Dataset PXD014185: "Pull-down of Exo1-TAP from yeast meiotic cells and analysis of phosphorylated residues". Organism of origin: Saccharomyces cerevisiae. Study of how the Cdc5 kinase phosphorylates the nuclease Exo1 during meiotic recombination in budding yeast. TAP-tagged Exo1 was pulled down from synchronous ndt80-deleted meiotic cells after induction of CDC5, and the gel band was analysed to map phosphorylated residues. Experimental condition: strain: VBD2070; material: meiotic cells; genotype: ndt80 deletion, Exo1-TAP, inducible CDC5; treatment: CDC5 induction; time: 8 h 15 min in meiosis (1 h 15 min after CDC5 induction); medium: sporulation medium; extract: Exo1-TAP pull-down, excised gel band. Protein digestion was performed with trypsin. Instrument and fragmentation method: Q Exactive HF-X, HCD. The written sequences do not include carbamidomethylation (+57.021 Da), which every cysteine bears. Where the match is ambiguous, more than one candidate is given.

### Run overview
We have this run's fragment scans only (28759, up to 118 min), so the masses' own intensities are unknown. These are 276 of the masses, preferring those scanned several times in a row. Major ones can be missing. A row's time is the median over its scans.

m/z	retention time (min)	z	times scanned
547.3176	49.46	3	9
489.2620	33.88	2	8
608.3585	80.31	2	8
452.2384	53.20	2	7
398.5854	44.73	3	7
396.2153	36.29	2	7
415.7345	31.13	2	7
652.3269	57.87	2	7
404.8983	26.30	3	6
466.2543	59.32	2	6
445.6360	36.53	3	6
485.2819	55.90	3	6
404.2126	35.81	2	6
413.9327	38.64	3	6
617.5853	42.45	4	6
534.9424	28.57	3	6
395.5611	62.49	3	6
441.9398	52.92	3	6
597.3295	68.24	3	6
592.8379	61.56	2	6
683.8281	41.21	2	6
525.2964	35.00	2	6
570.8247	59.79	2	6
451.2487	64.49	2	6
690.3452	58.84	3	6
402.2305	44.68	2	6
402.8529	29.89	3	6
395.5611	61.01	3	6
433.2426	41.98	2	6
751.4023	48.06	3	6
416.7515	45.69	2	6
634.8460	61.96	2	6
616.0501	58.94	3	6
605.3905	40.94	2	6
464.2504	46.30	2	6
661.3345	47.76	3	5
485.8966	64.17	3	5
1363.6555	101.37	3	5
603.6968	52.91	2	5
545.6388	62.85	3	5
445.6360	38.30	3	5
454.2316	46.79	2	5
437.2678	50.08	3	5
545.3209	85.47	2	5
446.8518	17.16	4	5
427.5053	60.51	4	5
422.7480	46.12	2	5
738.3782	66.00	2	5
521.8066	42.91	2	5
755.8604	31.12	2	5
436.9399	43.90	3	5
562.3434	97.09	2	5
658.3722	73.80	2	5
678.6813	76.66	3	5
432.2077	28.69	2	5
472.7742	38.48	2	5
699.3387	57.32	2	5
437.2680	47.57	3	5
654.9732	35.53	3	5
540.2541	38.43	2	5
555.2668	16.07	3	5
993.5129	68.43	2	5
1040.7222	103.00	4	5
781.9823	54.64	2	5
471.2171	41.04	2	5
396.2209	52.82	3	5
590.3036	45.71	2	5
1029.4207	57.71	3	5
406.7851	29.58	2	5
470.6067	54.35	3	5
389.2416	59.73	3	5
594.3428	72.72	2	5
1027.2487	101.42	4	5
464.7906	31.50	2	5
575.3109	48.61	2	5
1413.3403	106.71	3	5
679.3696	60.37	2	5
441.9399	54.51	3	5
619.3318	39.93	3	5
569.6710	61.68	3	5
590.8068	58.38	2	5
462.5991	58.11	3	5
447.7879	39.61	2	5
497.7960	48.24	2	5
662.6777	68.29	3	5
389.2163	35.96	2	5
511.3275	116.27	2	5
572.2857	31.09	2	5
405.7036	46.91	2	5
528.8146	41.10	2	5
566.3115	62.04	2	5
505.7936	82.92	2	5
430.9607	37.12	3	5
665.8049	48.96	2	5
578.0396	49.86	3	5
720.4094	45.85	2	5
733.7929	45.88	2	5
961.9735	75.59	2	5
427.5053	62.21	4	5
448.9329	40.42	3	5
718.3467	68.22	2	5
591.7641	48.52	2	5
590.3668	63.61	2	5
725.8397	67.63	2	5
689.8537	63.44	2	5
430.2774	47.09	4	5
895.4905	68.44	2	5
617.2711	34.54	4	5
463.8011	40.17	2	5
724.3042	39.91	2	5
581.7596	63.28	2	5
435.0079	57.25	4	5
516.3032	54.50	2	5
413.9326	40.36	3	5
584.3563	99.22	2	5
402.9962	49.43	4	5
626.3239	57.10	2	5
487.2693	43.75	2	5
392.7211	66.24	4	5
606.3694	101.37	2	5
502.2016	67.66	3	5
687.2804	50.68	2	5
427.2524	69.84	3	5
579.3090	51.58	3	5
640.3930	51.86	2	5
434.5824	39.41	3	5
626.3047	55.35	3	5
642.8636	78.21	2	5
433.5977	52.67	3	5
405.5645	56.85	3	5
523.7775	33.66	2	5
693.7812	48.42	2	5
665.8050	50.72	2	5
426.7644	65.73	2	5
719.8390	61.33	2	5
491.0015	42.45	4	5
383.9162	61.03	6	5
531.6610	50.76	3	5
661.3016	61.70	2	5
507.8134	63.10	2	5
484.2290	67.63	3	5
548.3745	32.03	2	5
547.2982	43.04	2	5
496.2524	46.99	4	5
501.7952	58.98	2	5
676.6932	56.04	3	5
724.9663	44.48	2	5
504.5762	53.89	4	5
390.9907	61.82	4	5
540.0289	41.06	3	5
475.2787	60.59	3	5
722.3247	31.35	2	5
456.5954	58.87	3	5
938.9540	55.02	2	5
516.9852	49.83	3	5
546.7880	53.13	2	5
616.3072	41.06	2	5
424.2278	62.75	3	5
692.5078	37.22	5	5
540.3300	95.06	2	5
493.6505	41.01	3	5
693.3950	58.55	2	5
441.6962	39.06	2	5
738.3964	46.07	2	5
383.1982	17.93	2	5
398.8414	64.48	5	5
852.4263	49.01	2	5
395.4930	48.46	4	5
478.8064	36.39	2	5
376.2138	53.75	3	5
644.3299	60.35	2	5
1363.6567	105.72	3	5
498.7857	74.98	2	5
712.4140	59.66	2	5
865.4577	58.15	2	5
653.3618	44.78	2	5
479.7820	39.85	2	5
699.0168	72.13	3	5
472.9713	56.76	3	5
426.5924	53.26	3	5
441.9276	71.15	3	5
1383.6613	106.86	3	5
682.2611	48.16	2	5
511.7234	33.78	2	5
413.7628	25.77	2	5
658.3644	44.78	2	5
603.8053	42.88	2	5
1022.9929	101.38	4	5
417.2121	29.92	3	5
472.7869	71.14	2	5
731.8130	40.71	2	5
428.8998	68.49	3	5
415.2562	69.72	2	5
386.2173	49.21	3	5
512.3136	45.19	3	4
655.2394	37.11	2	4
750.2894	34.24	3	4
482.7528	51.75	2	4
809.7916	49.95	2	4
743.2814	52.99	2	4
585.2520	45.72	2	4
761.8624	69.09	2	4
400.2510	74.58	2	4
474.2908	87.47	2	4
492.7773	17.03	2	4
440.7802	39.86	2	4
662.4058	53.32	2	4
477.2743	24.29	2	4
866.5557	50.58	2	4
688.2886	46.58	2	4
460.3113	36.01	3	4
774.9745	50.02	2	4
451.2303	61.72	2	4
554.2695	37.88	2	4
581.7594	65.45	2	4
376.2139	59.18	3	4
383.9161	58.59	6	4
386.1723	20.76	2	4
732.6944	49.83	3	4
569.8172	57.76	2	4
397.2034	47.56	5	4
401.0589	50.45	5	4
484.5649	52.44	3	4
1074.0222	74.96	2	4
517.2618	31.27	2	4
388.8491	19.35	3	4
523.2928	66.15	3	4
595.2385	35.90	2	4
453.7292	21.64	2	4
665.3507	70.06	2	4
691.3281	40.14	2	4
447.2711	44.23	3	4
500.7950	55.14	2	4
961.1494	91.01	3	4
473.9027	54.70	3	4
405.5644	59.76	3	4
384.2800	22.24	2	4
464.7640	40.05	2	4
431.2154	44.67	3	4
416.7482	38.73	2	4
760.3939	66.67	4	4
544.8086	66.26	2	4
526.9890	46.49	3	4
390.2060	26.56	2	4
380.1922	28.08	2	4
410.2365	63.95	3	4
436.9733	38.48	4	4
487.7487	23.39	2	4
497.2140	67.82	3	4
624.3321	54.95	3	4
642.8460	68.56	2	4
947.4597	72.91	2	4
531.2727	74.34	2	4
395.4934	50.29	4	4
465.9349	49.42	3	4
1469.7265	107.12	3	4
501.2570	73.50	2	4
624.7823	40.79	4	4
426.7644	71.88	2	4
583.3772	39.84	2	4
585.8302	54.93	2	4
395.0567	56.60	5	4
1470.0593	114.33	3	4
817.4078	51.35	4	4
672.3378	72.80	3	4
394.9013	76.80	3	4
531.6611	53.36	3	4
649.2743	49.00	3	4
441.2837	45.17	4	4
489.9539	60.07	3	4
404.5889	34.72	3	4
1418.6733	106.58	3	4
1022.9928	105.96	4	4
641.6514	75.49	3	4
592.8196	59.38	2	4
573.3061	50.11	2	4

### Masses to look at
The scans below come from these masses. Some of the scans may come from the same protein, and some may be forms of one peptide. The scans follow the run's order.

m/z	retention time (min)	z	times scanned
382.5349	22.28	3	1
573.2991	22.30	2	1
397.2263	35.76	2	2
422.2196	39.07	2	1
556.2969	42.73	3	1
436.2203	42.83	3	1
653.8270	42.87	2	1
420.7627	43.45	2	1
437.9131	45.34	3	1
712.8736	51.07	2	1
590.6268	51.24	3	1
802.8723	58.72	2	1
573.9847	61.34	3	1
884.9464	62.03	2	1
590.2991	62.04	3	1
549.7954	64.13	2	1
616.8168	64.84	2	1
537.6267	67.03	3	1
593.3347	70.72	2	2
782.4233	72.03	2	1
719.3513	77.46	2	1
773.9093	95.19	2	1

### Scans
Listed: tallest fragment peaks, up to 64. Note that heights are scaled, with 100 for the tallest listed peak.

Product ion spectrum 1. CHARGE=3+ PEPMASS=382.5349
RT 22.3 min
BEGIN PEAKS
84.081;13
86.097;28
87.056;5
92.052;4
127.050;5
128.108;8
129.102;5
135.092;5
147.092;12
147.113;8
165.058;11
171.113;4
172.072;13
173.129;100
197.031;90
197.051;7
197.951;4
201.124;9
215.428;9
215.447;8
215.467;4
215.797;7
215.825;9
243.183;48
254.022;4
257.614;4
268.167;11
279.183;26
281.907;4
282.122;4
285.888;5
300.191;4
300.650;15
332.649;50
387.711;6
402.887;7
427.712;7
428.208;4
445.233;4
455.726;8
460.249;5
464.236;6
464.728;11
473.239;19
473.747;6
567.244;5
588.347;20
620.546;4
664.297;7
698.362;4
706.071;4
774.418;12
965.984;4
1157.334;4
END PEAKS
Possible identities:
* SIGNGEGLRDK (90%)
From: MutS protein homolog 5 (MSH5, Q12175)
Fragment assignments:
173.129,a2
86.097,immonium L/I
588.347,y5
473.239,y9^2
84.081,immonium K-NH3
774.418,y7
464.728,y9-NH3^2
201.124,b2
147.113,y1
387.711,y7^2
464.236,y9-H2O^2
129.102,y1-H2O
87.056,immonium N

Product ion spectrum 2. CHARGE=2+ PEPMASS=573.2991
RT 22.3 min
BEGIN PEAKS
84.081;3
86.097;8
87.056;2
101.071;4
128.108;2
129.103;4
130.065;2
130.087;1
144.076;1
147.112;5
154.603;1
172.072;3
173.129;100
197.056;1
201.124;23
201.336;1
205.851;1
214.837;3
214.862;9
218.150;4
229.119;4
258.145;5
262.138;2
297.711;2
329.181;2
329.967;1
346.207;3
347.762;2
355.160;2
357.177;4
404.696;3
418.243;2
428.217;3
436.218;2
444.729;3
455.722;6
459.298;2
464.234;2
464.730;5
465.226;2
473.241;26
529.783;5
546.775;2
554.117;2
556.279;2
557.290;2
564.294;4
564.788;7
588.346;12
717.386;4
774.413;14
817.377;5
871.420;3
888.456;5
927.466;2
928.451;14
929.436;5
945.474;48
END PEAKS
The same neutral mass as scan 1, at another charge and at about the same time. The peaks in common include scan 1's b2, y1, y5, y7 and y9^2.
Possible identities:
* SIGNGEGLRDK (99%)
From: MutS protein homolog 5 (MSH5, Q12175)
Fragment assignments:
173.129,a2
945.474,y9
473.241,y9^2
201.124,b2
774.413,y7
928.451,y9-NH3
588.346,y5
86.097,immonium L/I
564.788,precursor-NH3^2
464.730,y9-NH3^2
888.456,y8
258.145,b3
529.783,y10^2
147.112,y1
564.294,precursor-H2O^2
357.177,internal-GEGL
717.386,y6
129.103,y1-H2O
444.729,y8^2
84.081,immonium K-NH3
172.072,internal-GN
871.420,y8-NH3
418.243,y3
262.138,y2
436.218,y8-NH3^2
464.234,y9-H2O^2
87.056,immonium N
927.466,y9-H2O
355.160,b4-NH3
130.087,y1-NH3
144.076,internal-GN-CO

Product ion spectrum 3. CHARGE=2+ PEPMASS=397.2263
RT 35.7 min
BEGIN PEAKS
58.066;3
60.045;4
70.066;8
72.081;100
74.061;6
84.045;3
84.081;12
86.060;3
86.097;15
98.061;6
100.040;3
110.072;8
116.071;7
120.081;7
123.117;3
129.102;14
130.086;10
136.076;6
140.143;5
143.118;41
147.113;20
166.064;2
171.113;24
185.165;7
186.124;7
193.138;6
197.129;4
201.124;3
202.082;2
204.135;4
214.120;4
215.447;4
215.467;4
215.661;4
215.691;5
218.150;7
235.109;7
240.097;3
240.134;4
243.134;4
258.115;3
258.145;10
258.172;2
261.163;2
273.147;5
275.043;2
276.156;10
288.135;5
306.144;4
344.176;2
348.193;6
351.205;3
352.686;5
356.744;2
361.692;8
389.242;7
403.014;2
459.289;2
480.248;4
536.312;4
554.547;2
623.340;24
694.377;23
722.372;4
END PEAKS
Possible identities:
* VASFLEK (99%)
From: MutS protein homolog 5 (MSH5, Q12175)
Fragment assignments:
72.081,immonium V
143.118,a2
171.113,b2
623.340,y5
694.377,y6
147.113,y1
86.097,immonium L/I
129.102,y1-H2O
84.081,immonium K-NH3
276.156,y2
258.145,b3
130.086,y1-NH3
389.242,y3
120.081,immonium F
235.109,internal-SF
348.193,internal-SFL
288.135,internal-ASF-H2O
60.045,immonium S
243.134,internal-LE
306.144,internal-ASF
240.134,b3-H2O
536.312,y4
84.045,immonium E-H2O

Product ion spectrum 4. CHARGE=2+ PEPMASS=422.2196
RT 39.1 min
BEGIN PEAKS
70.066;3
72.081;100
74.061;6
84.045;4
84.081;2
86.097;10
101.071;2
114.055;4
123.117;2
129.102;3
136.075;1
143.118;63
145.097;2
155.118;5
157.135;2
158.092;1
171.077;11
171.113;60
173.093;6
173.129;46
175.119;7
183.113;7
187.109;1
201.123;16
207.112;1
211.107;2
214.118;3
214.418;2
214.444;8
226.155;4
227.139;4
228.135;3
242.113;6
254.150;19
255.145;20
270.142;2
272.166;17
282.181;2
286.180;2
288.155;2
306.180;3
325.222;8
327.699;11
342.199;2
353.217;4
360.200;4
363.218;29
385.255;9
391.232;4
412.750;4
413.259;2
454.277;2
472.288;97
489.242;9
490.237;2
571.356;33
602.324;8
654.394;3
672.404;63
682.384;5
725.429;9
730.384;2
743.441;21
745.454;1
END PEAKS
Possible identities:
* [Acetyl]-AGAIENAR (90%)
From: V-type proton ATPase catalytic subunit A (VMA1, P17255)
Fragment assignments:
171.077,b2
86.097,immonium L/I
489.242,y4
602.324,y5
175.119,y1
242.113,b3
114.055,b1
84.045,immonium E-H2O
360.200,y3
214.118,a3
730.384,y7
158.092,y1-NH3

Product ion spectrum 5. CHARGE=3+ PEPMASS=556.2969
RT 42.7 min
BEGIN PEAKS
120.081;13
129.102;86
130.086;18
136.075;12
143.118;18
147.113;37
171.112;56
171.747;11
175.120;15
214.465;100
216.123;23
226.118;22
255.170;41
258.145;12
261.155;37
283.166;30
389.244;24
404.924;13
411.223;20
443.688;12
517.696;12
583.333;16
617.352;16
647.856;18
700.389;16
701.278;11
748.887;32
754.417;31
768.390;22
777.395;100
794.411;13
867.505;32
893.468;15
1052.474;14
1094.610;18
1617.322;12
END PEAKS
Possible identities:
* LGSDEANILHDIKNK (99%)
From: MutS protein homolog 5 (MSH5, Q12175)
Fragment assignments:
777.395,y14^2
129.102,y1-H2O
171.112,b2
147.113,y1
261.155,y2
748.887,y13^2
867.505,y7
754.417,y6
389.244,y3
768.390,y14-H2O^2
647.856,y11^2
1094.610,y9
143.118,a2
130.086,y1-NH3
583.333,y10^2
617.352,y5
258.145,b3

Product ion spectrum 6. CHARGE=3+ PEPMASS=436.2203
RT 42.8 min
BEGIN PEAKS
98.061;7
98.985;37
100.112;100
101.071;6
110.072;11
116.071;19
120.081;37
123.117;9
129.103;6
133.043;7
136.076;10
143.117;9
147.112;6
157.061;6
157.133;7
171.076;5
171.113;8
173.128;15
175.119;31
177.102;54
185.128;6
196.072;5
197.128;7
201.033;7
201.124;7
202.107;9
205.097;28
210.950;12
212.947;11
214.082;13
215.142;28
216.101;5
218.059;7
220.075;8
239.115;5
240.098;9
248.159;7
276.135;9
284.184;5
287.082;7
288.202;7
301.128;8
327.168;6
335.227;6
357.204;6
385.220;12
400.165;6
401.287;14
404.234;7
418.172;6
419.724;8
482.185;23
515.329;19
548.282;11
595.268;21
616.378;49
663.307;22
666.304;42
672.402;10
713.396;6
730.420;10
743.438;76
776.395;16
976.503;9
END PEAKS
Possible identities:
* LGCSILDYHTK (99%)
From: MutS protein homolog 5 (MSH5, Q12175)
Fragment assignments:
663.307,y5
116.071,y2-NH3^2
776.395,y6
385.220,y3
548.282,y4
110.072,immonium H
136.076,immonium Y
976.503,y8
143.117,a2
171.113,b2
133.043,immonium C(cam)
248.159,y2
129.103,y1-H2O
147.112,y1
400.165,b4-H2O
418.172,b4

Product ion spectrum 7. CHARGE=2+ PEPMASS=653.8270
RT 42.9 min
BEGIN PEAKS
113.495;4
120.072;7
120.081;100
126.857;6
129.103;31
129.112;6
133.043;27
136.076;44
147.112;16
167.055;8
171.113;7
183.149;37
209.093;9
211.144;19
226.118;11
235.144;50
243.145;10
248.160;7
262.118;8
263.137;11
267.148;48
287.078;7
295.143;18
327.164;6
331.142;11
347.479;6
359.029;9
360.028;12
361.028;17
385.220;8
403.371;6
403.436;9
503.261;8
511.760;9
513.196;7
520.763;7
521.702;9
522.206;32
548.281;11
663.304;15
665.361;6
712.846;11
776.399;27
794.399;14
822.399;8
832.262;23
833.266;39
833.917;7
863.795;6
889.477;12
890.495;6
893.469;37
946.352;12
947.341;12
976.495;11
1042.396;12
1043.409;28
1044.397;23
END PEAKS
The same neutral mass as scan 6, at another charge and at about the same time. Recurring here: scan 6's b2, y1, y2, y3, y4, y5, y6 and y8.
Possible identities:
* LGCSILDYHTK (99%)
From: MutS protein homolog 5 (MSH5, Q12175)
Fragment assignments:
136.076,immonium Y
129.103,y1-H2O
776.399,y6
133.043,immonium C(cam)
147.112,y1
663.304,y5
889.477,y7
548.281,y4
976.495,y8
331.142,b3
385.220,y3
248.160,y2
171.113,b2

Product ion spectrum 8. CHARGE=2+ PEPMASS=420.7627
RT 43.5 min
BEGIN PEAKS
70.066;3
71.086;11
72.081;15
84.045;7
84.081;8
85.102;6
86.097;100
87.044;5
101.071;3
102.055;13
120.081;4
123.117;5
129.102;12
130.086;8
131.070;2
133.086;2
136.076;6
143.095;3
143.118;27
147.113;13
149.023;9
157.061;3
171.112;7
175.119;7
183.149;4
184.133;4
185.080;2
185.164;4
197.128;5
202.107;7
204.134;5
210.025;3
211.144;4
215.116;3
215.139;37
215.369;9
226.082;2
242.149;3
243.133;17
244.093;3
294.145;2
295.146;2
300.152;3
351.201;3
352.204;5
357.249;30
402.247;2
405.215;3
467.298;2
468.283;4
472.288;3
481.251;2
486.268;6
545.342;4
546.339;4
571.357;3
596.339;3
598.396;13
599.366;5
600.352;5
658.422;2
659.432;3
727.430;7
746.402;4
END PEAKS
Possible identities:
* LELQPIK (55%)
From: MutS protein homolog 5 (MSH5, Q12175), if the peptide is right
Fragment assignments:
86.097,immonium L/I
215.139,a2
357.249,y3
243.133,b2
147.113,y1
598.396,y5
102.055,immonium E
129.102,y1-H2O
84.081,immonium K-NH3
130.086,y1-NH3
727.430,y6
84.045,immonium E-H2O
183.149,internal-PI-CO
211.144,internal-PI
468.283,y4-NH3
70.066,immonium P
242.149,internal-LQ
101.071,immonium Q
467.298,y4-H2O

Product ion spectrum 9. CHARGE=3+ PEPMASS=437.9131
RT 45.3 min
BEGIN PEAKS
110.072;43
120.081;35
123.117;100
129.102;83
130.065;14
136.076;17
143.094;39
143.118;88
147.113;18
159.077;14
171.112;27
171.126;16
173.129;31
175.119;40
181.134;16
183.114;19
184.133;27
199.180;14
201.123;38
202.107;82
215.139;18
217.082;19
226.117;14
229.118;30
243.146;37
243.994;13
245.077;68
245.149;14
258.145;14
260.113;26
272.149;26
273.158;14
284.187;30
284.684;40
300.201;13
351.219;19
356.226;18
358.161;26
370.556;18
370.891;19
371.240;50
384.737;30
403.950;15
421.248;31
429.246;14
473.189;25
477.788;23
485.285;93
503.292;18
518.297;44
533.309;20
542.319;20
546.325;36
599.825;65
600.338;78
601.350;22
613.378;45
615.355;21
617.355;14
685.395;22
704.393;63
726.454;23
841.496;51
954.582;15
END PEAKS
Possible identities:
* IDEIDLKNPVR (99%)
From: Pre-mRNA-splicing factor 6 (PRP6, P19735)
Fragment assignments:
485.285,y4
599.825,y10^2
841.496,y7
371.240,y3
613.378,y5
175.119,y1
201.123,a2
243.146,y4^2
421.248,y7^2
229.118,b2
358.161,b3
473.189,internal-DEID
477.788,y8^2
726.454,y6
542.319,y9^2
533.309,y9-H2O^2
954.582,y8

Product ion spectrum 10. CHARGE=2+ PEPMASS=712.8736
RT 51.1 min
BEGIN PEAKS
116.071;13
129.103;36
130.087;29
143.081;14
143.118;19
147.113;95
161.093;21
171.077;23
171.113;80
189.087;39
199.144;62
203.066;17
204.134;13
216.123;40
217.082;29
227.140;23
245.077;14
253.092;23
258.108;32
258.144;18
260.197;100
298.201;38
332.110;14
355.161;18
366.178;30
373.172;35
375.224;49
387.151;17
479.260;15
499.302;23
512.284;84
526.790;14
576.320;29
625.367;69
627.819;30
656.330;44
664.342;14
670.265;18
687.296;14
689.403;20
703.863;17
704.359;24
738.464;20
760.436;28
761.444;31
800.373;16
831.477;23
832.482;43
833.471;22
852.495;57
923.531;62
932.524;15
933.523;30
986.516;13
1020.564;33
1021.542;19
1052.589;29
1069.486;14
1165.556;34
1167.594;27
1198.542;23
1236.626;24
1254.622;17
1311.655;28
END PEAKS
Compared with scan 5, the neutral mass is about 242.14 Da lighter. Shared peaks include that scan's b2, b3 and y1. Moved by the same mass, divided by the ion's charge: scan 5's y5 to 375.224 (y3 here), y6 to 512.284 (y4 here), y7 to 625.367 (y5 here), y11^2 to 526.790 (y9^2 here), y13^2 to 627.819 (y11^2 here).
Possible identities:
* LGSDEANILHDIK (99%)
From: MutS protein homolog 5 (MSH5, Q12175)
Fragment assignments:
260.197,y2
147.113,y1
512.284,y4
171.113,b2
625.367,y5
923.531,y8
852.495,y7
375.224,y3
656.330,y12^2
129.103,y1-H2O
373.172,b4
1165.556,b11
366.178,internal-LHD
627.819,y11^2
130.087,y1-NH3
217.082,internal-DE-CO
1311.655,y12
1167.594,y10
704.359,precursor-NH3^2
1236.626,y11-H2O
253.092,internal-HD
143.118,a2
258.144,b3
355.161,b4-H2O
670.265,b7-NH3
203.066,internal-SD
703.863,precursor-H2O^2
1254.622,y11
800.373,b8
479.260,internal-ILHD
245.077,internal-DE
332.110,internal-SDE
687.296,b7
526.790,y9^2

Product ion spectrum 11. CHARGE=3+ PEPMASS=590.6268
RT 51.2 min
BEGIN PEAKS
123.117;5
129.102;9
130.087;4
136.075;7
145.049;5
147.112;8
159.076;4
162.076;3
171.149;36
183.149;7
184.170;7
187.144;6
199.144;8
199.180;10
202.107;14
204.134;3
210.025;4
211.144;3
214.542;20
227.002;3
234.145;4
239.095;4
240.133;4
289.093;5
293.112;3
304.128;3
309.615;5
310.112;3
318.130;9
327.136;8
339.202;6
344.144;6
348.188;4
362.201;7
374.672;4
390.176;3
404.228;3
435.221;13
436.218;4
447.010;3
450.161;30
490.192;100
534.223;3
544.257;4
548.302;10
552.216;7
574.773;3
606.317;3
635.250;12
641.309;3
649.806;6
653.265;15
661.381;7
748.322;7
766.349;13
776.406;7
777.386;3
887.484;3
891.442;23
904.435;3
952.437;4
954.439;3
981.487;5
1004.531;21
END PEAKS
Possible identities:
* GHDNQTILN[Deamidated]DILSNSK (90%)
From: MutS protein homolog 5 (MSH5, Q12175)
Fragment assignments:
891.442,y8
1004.531,y9
653.265,b6
435.221,y4
766.349,b7
635.250,b6-H2O
548.302,y5
318.130,b6-H2O^2
129.102,y1-H2O
147.112,y1
327.136,b6^2
776.406,y7
661.381,y6
552.216,b5
344.144,internal-LN[Deamidated]D
374.672,b7-H2O^2
234.145,y2
130.087,y1-NH3
348.188,y3
310.112,b3

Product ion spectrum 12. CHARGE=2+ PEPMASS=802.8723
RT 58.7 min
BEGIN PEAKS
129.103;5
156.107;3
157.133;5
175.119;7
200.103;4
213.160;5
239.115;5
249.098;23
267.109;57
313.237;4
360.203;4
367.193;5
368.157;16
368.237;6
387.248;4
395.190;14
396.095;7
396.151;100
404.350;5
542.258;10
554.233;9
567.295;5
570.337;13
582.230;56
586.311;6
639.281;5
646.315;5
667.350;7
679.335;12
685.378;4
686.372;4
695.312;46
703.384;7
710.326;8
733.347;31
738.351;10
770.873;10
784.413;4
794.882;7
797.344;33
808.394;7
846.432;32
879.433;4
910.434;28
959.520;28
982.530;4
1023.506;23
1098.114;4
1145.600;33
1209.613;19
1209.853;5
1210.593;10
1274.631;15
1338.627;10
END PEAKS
Possible identities:
* [Acetyl]-SHEWLISASETM[Oxidation]R (99%)
From: MutS protein homolog 5 (MSH5, Q12175)
Fragment assignments:
396.151,b3
267.109,b2
582.230,b4
695.312,b5
797.344,y7
1145.600,y10-CH4SO
846.432,y8-CH4SO
733.347,y7-CH4SO
910.434,y8
959.520,y9-CH4SO
249.098,b2-H2O
1023.506,y9
1209.613,y10
368.157,a3
1274.631,y11-CH4SO
770.873,precursor-CH4SO^2
1338.627,y11
738.351,y12^2
554.233,a4
710.326,y6
175.119,y1
808.394,b6
239.115,a2
646.315,y6-CH4SO
639.281,y5

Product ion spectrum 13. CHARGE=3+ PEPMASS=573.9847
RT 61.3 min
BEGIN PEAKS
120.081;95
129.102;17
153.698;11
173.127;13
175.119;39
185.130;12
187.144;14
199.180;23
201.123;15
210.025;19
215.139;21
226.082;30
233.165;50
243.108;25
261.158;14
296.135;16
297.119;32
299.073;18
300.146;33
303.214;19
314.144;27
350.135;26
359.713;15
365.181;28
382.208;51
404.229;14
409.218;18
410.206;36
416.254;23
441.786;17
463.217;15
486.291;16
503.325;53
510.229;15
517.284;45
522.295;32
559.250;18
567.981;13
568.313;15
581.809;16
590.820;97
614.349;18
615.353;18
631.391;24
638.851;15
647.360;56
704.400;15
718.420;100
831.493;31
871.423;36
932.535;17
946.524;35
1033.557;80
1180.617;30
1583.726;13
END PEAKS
Possible identities:
* QNAIIFSDLSQSIKR (99%)
From: MutS protein homolog 5 (MSH5, Q12175)
Fragment assignments:
718.420,y6
590.820,y10^2
120.081,immonium F
1033.557,y9
647.360,y11^2
503.325,y4
233.165,internal-IF-CO
517.284,y9^2
175.119,y1
871.423,b8-H2O
410.206,b4-NH3
946.524,y8
522.295,b5-H2O
297.119,b3-NH3
831.493,y7
1180.617,y10
226.082,b2-NH3
314.144,b3
350.135,internal-FSD
243.108,b2
631.391,y5
416.254,y7^2
303.214,y2
409.218,b4-H2O
296.135,b3-H2O
581.809,y10-H2O^2
568.313,precursor-NH3^3
463.217,internal-IFSD
359.713,y6^2
201.123,internal-LS
638.851,y11-NH3^2
261.158,internal-IF
567.981,precursor-H2O^3
173.127,internal-LS-CO

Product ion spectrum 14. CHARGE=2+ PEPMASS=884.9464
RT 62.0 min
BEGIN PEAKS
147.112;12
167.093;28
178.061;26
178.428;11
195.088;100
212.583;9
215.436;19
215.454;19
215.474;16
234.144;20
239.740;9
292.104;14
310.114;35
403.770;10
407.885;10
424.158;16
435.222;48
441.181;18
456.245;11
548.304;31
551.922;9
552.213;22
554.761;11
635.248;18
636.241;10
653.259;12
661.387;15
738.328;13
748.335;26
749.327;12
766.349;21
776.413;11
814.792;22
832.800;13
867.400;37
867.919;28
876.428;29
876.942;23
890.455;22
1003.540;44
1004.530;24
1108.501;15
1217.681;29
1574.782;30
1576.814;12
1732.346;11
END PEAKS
Against scan 11, this peptide measures about 0.98 Da lighter. The peaks in common include that scan's b6, b7, y1, y2, y4, y5, y6 and y7. Shifted by that mass: that scan's y8 to 890.455, y9 to 1003.540.
Possible identities:
* GHDNQTILNDILSNSK (99%)
From: MutS protein homolog 5 (MSH5, Q12175)
Fragment assignments:
195.088,b2
435.222,y4
1003.540,y9
310.114,b3
548.304,y5
1574.782,y14
876.428,precursor-NH3^2
1217.681,y11
167.093,a2
748.335,b7-H2O
890.455,y8
552.213,b5
766.349,b7
234.144,y2
635.248,b6-H2O
424.158,b4
1108.501,b10
661.387,y6
292.104,b3-H2O
147.112,y1
749.327,b7-NH3
653.259,b6
456.245,internal-ILND
776.413,y7
554.761,b10^2
636.241,b6-NH3

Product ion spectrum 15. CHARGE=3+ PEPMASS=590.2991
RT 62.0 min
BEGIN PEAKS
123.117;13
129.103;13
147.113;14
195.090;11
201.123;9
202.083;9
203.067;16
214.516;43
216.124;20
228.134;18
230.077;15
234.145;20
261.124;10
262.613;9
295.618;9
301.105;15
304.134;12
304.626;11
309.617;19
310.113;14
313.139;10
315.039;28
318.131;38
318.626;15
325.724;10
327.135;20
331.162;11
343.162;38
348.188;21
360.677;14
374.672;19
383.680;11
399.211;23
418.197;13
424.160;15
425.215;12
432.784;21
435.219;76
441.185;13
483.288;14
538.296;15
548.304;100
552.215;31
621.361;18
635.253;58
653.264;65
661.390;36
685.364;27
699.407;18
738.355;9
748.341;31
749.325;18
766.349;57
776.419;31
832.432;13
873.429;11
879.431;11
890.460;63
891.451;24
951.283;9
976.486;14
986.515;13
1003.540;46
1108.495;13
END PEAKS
The same neutral mass as scan 14, in a different charge state and at about the same time. Recurring here: that scan's y1, y2, y4, y5, y6, y7, y8 and y9.
Possible identities:
* GHDNQTILNDILSNSK (99%)
From: MutS protein homolog 5 (MSH5, Q12175)
Fragment assignments:
548.304,y5
435.219,y4
653.264,b6
890.460,y8
635.253,b6-H2O
766.349,b7
1003.540,y9
343.162,internal-LND
318.131,b6-H2O^2
661.390,y6
776.419,y7
748.341,b7-H2O
552.215,b5
348.188,y3
234.145,y2
327.135,b6^2
374.672,b7-H2O^2
749.325,b7-NH3
228.134,internal-LN
318.626,b6-NH3^2
424.160,b4
230.077,internal-DN
147.113,y1
310.113,b3
418.197,y4-NH3
1108.495,b10
986.515,y9-NH3
129.103,y1-H2O
195.090,b2
873.429,y8-NH3
879.431,b8
383.680,b7^2
331.162,y3-NH3
201.123,internal-LS
738.355,a7
202.083,internal-SN

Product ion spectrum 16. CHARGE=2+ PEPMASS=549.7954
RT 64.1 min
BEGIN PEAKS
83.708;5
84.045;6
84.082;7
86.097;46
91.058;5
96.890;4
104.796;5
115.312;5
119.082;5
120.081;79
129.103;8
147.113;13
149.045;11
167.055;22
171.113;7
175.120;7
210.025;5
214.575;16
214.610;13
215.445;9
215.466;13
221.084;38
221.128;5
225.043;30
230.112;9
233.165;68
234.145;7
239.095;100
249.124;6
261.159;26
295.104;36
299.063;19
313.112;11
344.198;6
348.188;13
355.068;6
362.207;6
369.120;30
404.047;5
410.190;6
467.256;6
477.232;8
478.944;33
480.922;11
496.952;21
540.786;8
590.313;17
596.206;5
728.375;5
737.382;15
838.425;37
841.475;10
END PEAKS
Possible identities:
* FLTFLENSK (99%)
From: Histone acetyltransferase SAS3 (SAS3, P34218)
Fragment assignments:
120.081,immonium F
233.165,a2
86.097,immonium L/I
838.425,y7
261.159,b2
590.313,y5
737.382,y6
147.113,y1
348.188,y3
230.112,y4-H2O^2
477.232,y4
129.103,y1-H2O
540.786,precursor-H2O^2
84.082,immonium K-NH3
234.145,y2
249.124,internal-TF
467.256,y8-H2O^2
84.045,immonium E-H2O
362.207,b3
344.198,b3-H2O
221.128,internal-TF-CO

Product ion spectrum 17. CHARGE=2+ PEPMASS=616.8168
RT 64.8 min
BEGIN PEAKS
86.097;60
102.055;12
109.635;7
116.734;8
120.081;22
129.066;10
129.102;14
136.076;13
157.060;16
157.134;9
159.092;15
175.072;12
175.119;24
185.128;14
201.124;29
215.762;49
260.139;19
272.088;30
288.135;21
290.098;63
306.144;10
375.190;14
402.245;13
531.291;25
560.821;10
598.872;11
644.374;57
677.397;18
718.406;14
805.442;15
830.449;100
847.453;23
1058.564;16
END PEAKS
Possible identities:
* SSDIWLENIR (99%)
From: Pre-mRNA-splicing factor 6 (PRP6, P19735)
Fragment assignments:
830.449,y6
290.098,b3
86.097,immonium L/I
644.374,y5
272.088,b3-H2O
531.291,y4
175.119,y1
157.060,b2-H2O
1058.564,y8
159.092,immonium W
402.245,y3
175.072,b2
102.055,immonium E

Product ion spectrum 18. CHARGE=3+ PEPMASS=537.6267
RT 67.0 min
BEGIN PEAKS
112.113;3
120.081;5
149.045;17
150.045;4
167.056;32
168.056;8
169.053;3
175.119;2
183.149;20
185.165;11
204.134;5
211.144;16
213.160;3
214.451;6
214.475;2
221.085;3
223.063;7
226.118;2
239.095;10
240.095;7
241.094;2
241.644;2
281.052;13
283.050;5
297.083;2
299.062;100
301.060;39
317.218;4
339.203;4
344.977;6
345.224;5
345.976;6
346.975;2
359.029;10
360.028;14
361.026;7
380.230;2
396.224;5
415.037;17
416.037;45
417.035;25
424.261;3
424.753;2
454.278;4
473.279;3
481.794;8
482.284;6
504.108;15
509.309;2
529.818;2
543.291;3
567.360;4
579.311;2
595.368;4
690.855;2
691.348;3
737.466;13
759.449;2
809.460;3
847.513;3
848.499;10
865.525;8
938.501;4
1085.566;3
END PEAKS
Possible identities:
* LVQNAFEDVIHGIR (90%)
From: MutS protein homolog 5 (MSH5, Q12175)
Fragment assignments:
185.165,a2
482.284,y4
396.224,y7-H2O^2
120.081,immonium F
345.224,y3
938.501,y8
595.368,y5
339.203,y6-NH3^2
213.160,b2
809.460,y7
691.348,y12-NH3^2
1085.566,y9
543.291,y9^2
175.119,y1
241.644,y4^2
690.855,y12-H2O^2

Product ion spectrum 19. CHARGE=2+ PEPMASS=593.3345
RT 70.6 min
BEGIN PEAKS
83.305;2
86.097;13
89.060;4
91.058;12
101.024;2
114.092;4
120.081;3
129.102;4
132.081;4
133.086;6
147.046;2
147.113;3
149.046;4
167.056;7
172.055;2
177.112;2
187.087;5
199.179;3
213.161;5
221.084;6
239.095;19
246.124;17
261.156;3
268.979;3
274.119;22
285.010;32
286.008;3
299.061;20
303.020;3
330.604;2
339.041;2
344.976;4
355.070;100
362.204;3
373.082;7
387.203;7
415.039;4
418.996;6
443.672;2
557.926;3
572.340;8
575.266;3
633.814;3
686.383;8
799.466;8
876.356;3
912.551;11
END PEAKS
Possible identities:
* SWLINPLTNK (99%)
From: MutS protein homolog 5 (MSH5, Q12175)
Fragment assignments:
274.119,b2
246.124,a2
86.097,immonium L/I
912.551,y8
572.340,y5
686.383,y6
799.466,y7
387.203,b3
129.102,y1-H2O
362.204,y3
147.113,y1
261.156,y2

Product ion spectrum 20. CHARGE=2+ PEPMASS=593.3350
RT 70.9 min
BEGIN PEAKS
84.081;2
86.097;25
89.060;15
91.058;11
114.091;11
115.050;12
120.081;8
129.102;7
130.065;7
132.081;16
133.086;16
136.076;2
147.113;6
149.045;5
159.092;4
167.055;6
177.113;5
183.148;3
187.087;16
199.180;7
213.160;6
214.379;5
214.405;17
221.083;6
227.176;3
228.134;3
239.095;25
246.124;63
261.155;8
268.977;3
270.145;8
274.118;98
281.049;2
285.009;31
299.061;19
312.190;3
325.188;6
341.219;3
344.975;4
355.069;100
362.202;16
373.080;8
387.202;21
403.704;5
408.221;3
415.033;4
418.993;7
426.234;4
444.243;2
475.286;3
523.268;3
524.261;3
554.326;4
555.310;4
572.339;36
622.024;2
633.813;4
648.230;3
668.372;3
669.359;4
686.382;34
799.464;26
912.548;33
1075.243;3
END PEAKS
The same precursor as scan 19 and at about the same time. The peaks in common include that scan's b3, y1, y2, y3, y5, y6, y7 and y8.
Possible identities:
* SWLINPLTNK (99%)
From: MutS protein homolog 5 (MSH5, Q12175)
Fragment assignments:
274.118,b2
246.124,a2
572.339,y5
686.382,y6
912.548,y8
799.464,y7
86.097,immonium L/I
387.202,b3
362.202,y3
261.155,y2
199.180,internal-LI-CO
129.102,y1-H2O
147.113,y1
325.188,internal-INP
554.326,y5-H2O
426.234,internal-NPLT
669.359,y6-NH3
555.310,y5-NH3
159.092,immonium W
668.372,y6-H2O
228.134,internal-IN
475.286,y4
227.176,internal-LI
341.219,internal-LIN
312.190,internal-PLT
84.081,immonium K-NH3

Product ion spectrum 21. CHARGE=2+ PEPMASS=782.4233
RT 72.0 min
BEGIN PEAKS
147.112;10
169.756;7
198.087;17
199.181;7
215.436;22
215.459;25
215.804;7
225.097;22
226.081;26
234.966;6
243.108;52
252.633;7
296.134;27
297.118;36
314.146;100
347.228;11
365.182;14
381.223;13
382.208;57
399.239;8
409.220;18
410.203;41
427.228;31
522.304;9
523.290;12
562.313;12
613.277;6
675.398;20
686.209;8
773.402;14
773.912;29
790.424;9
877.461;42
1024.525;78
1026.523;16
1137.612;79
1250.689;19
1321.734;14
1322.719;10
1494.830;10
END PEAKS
Against scan 13, the neutral mass is about 156.10 Da lighter. Shared peaks include that scan's b2 and b3. Moved by the same mass: scan 13's y2 to 147.112 (y1 here), y4 to 347.228 (y3 here), y6 to 562.313 (y5 here), y7 to 675.398 (y6 here), y8 to 790.424 (y7 here).
Possible identities:
* QNAIIFSDLSQSIK (99%)
From: MutS protein homolog 5 (MSH5, Q12175)
Fragment assignments:
314.146,b3
1137.612,y10
1024.525,y9
243.108,b2
877.461,y8
410.203,b4-NH3
297.118,b3-NH3
427.228,b4
773.912,precursor-NH3^2
296.134,b3-H2O
226.081,b2-NH3
225.097,b2-H2O
675.398,y6
1250.689,y11
409.220,b4-H2O
1321.734,y12
523.290,b5-NH3
562.313,y5
347.228,y3
147.112,y1
522.304,b5-H2O
790.424,y7

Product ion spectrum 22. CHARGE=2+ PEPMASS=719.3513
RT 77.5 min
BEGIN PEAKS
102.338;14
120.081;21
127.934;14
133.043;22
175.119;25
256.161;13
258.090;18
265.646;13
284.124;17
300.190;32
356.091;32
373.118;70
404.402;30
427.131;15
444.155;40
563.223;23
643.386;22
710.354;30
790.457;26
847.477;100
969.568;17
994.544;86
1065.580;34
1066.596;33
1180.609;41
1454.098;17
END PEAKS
Possible identities:
* CPDAFGFINQLR (99%)
From: MutS protein homolog 5 (MSH5, Q12175)
Fragment assignments:
847.477,y7
994.544,y8
373.118,b3
1180.609,y10
444.155,b4
1065.580,y9
790.457,y6
175.119,y1
643.386,y5
133.043,a1
120.081,immonium F
258.090,b2
284.124,internal-PDA

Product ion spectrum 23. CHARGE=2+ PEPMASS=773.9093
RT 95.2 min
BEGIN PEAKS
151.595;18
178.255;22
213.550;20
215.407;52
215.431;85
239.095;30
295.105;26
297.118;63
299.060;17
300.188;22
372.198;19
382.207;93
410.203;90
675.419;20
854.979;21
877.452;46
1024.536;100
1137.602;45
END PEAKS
Compared with scan 21, this peptide measures about 17.03 Da lighter. Shared peaks include scan 21's y8, y9 and y10. Shifted by that mass: that scan's b3 to 297.118, b4 to 410.203.
Possible identities:
* [Gln->pyro-Glu]-QNAIIFSDLSQSIK (90%)
From: MutS protein homolog 5 (MSH5, Q12175)
Fragment assignments:
1024.536,y9
382.207,a4
410.203,b4
297.118,b3
877.452,y8
1137.602,y10

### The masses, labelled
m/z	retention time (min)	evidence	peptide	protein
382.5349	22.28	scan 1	SIGNGEGLRDK	MSH5
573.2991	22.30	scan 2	SIGNGEGLRDK	MSH5
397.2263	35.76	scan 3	VASFLEK	MSH5
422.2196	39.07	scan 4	[Acetyl]-AGAIENAR	VMA1
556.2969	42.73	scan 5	LGSDEANILHDIKNK	MSH5
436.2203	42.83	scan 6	LGCSILDYHTK	MSH5
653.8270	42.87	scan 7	LGCSILDYHTK	MSH5
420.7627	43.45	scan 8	LELQPIK (uncertain)	MSH5, if the peptide is right
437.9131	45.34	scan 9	IDEIDLKNPVR	PRP6
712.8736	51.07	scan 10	LGSDEANILHDIK	MSH5
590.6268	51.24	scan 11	GHDNQTILN[Deamidated]DILSNSK	MSH5
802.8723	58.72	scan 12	[Acetyl]-SHEWLISASETM[Oxidation]R	MSH5
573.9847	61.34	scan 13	QNAIIFSDLSQSIKR	MSH5
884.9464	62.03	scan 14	GHDNQTILNDILSNSK	MSH5
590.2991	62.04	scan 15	GHDNQTILNDILSNSK	MSH5
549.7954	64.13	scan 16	FLTFLENSK	SAS3
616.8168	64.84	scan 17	SSDIWLENIR	PRP6
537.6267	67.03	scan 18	LVQNAFEDVIHGIR	MSH5
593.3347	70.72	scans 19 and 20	SWLINPLTNK	MSH5
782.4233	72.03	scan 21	QNAIIFSDLSQSIK	MSH5
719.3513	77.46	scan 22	CPDAFGFINQLR	MSH5
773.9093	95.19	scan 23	[Gln->pyro-Glu]-QNAIIFSDLSQSIK	MSH5

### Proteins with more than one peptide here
- Scans 1, 2, 3, 5, 6, 7, 10, 11, 12, 13, 14, 15, 18, 19, 20, 21, 22 and 23: 12 peptides of MutS protein homolog 5 (MSH5, Q12175). These scans cover residues 2-25, 70-80, 174-189, 226-239, 297-306, 323-349, 361-367 and 380-394 of its 901 residues. Scan 8 may belong here too.
- Scans 9 and 17: 2 peptides of Pre-mRNA-splicing factor 6 (PRP6, P19735). These scans cover residues 274-283 and 711-721 of its 899 residues.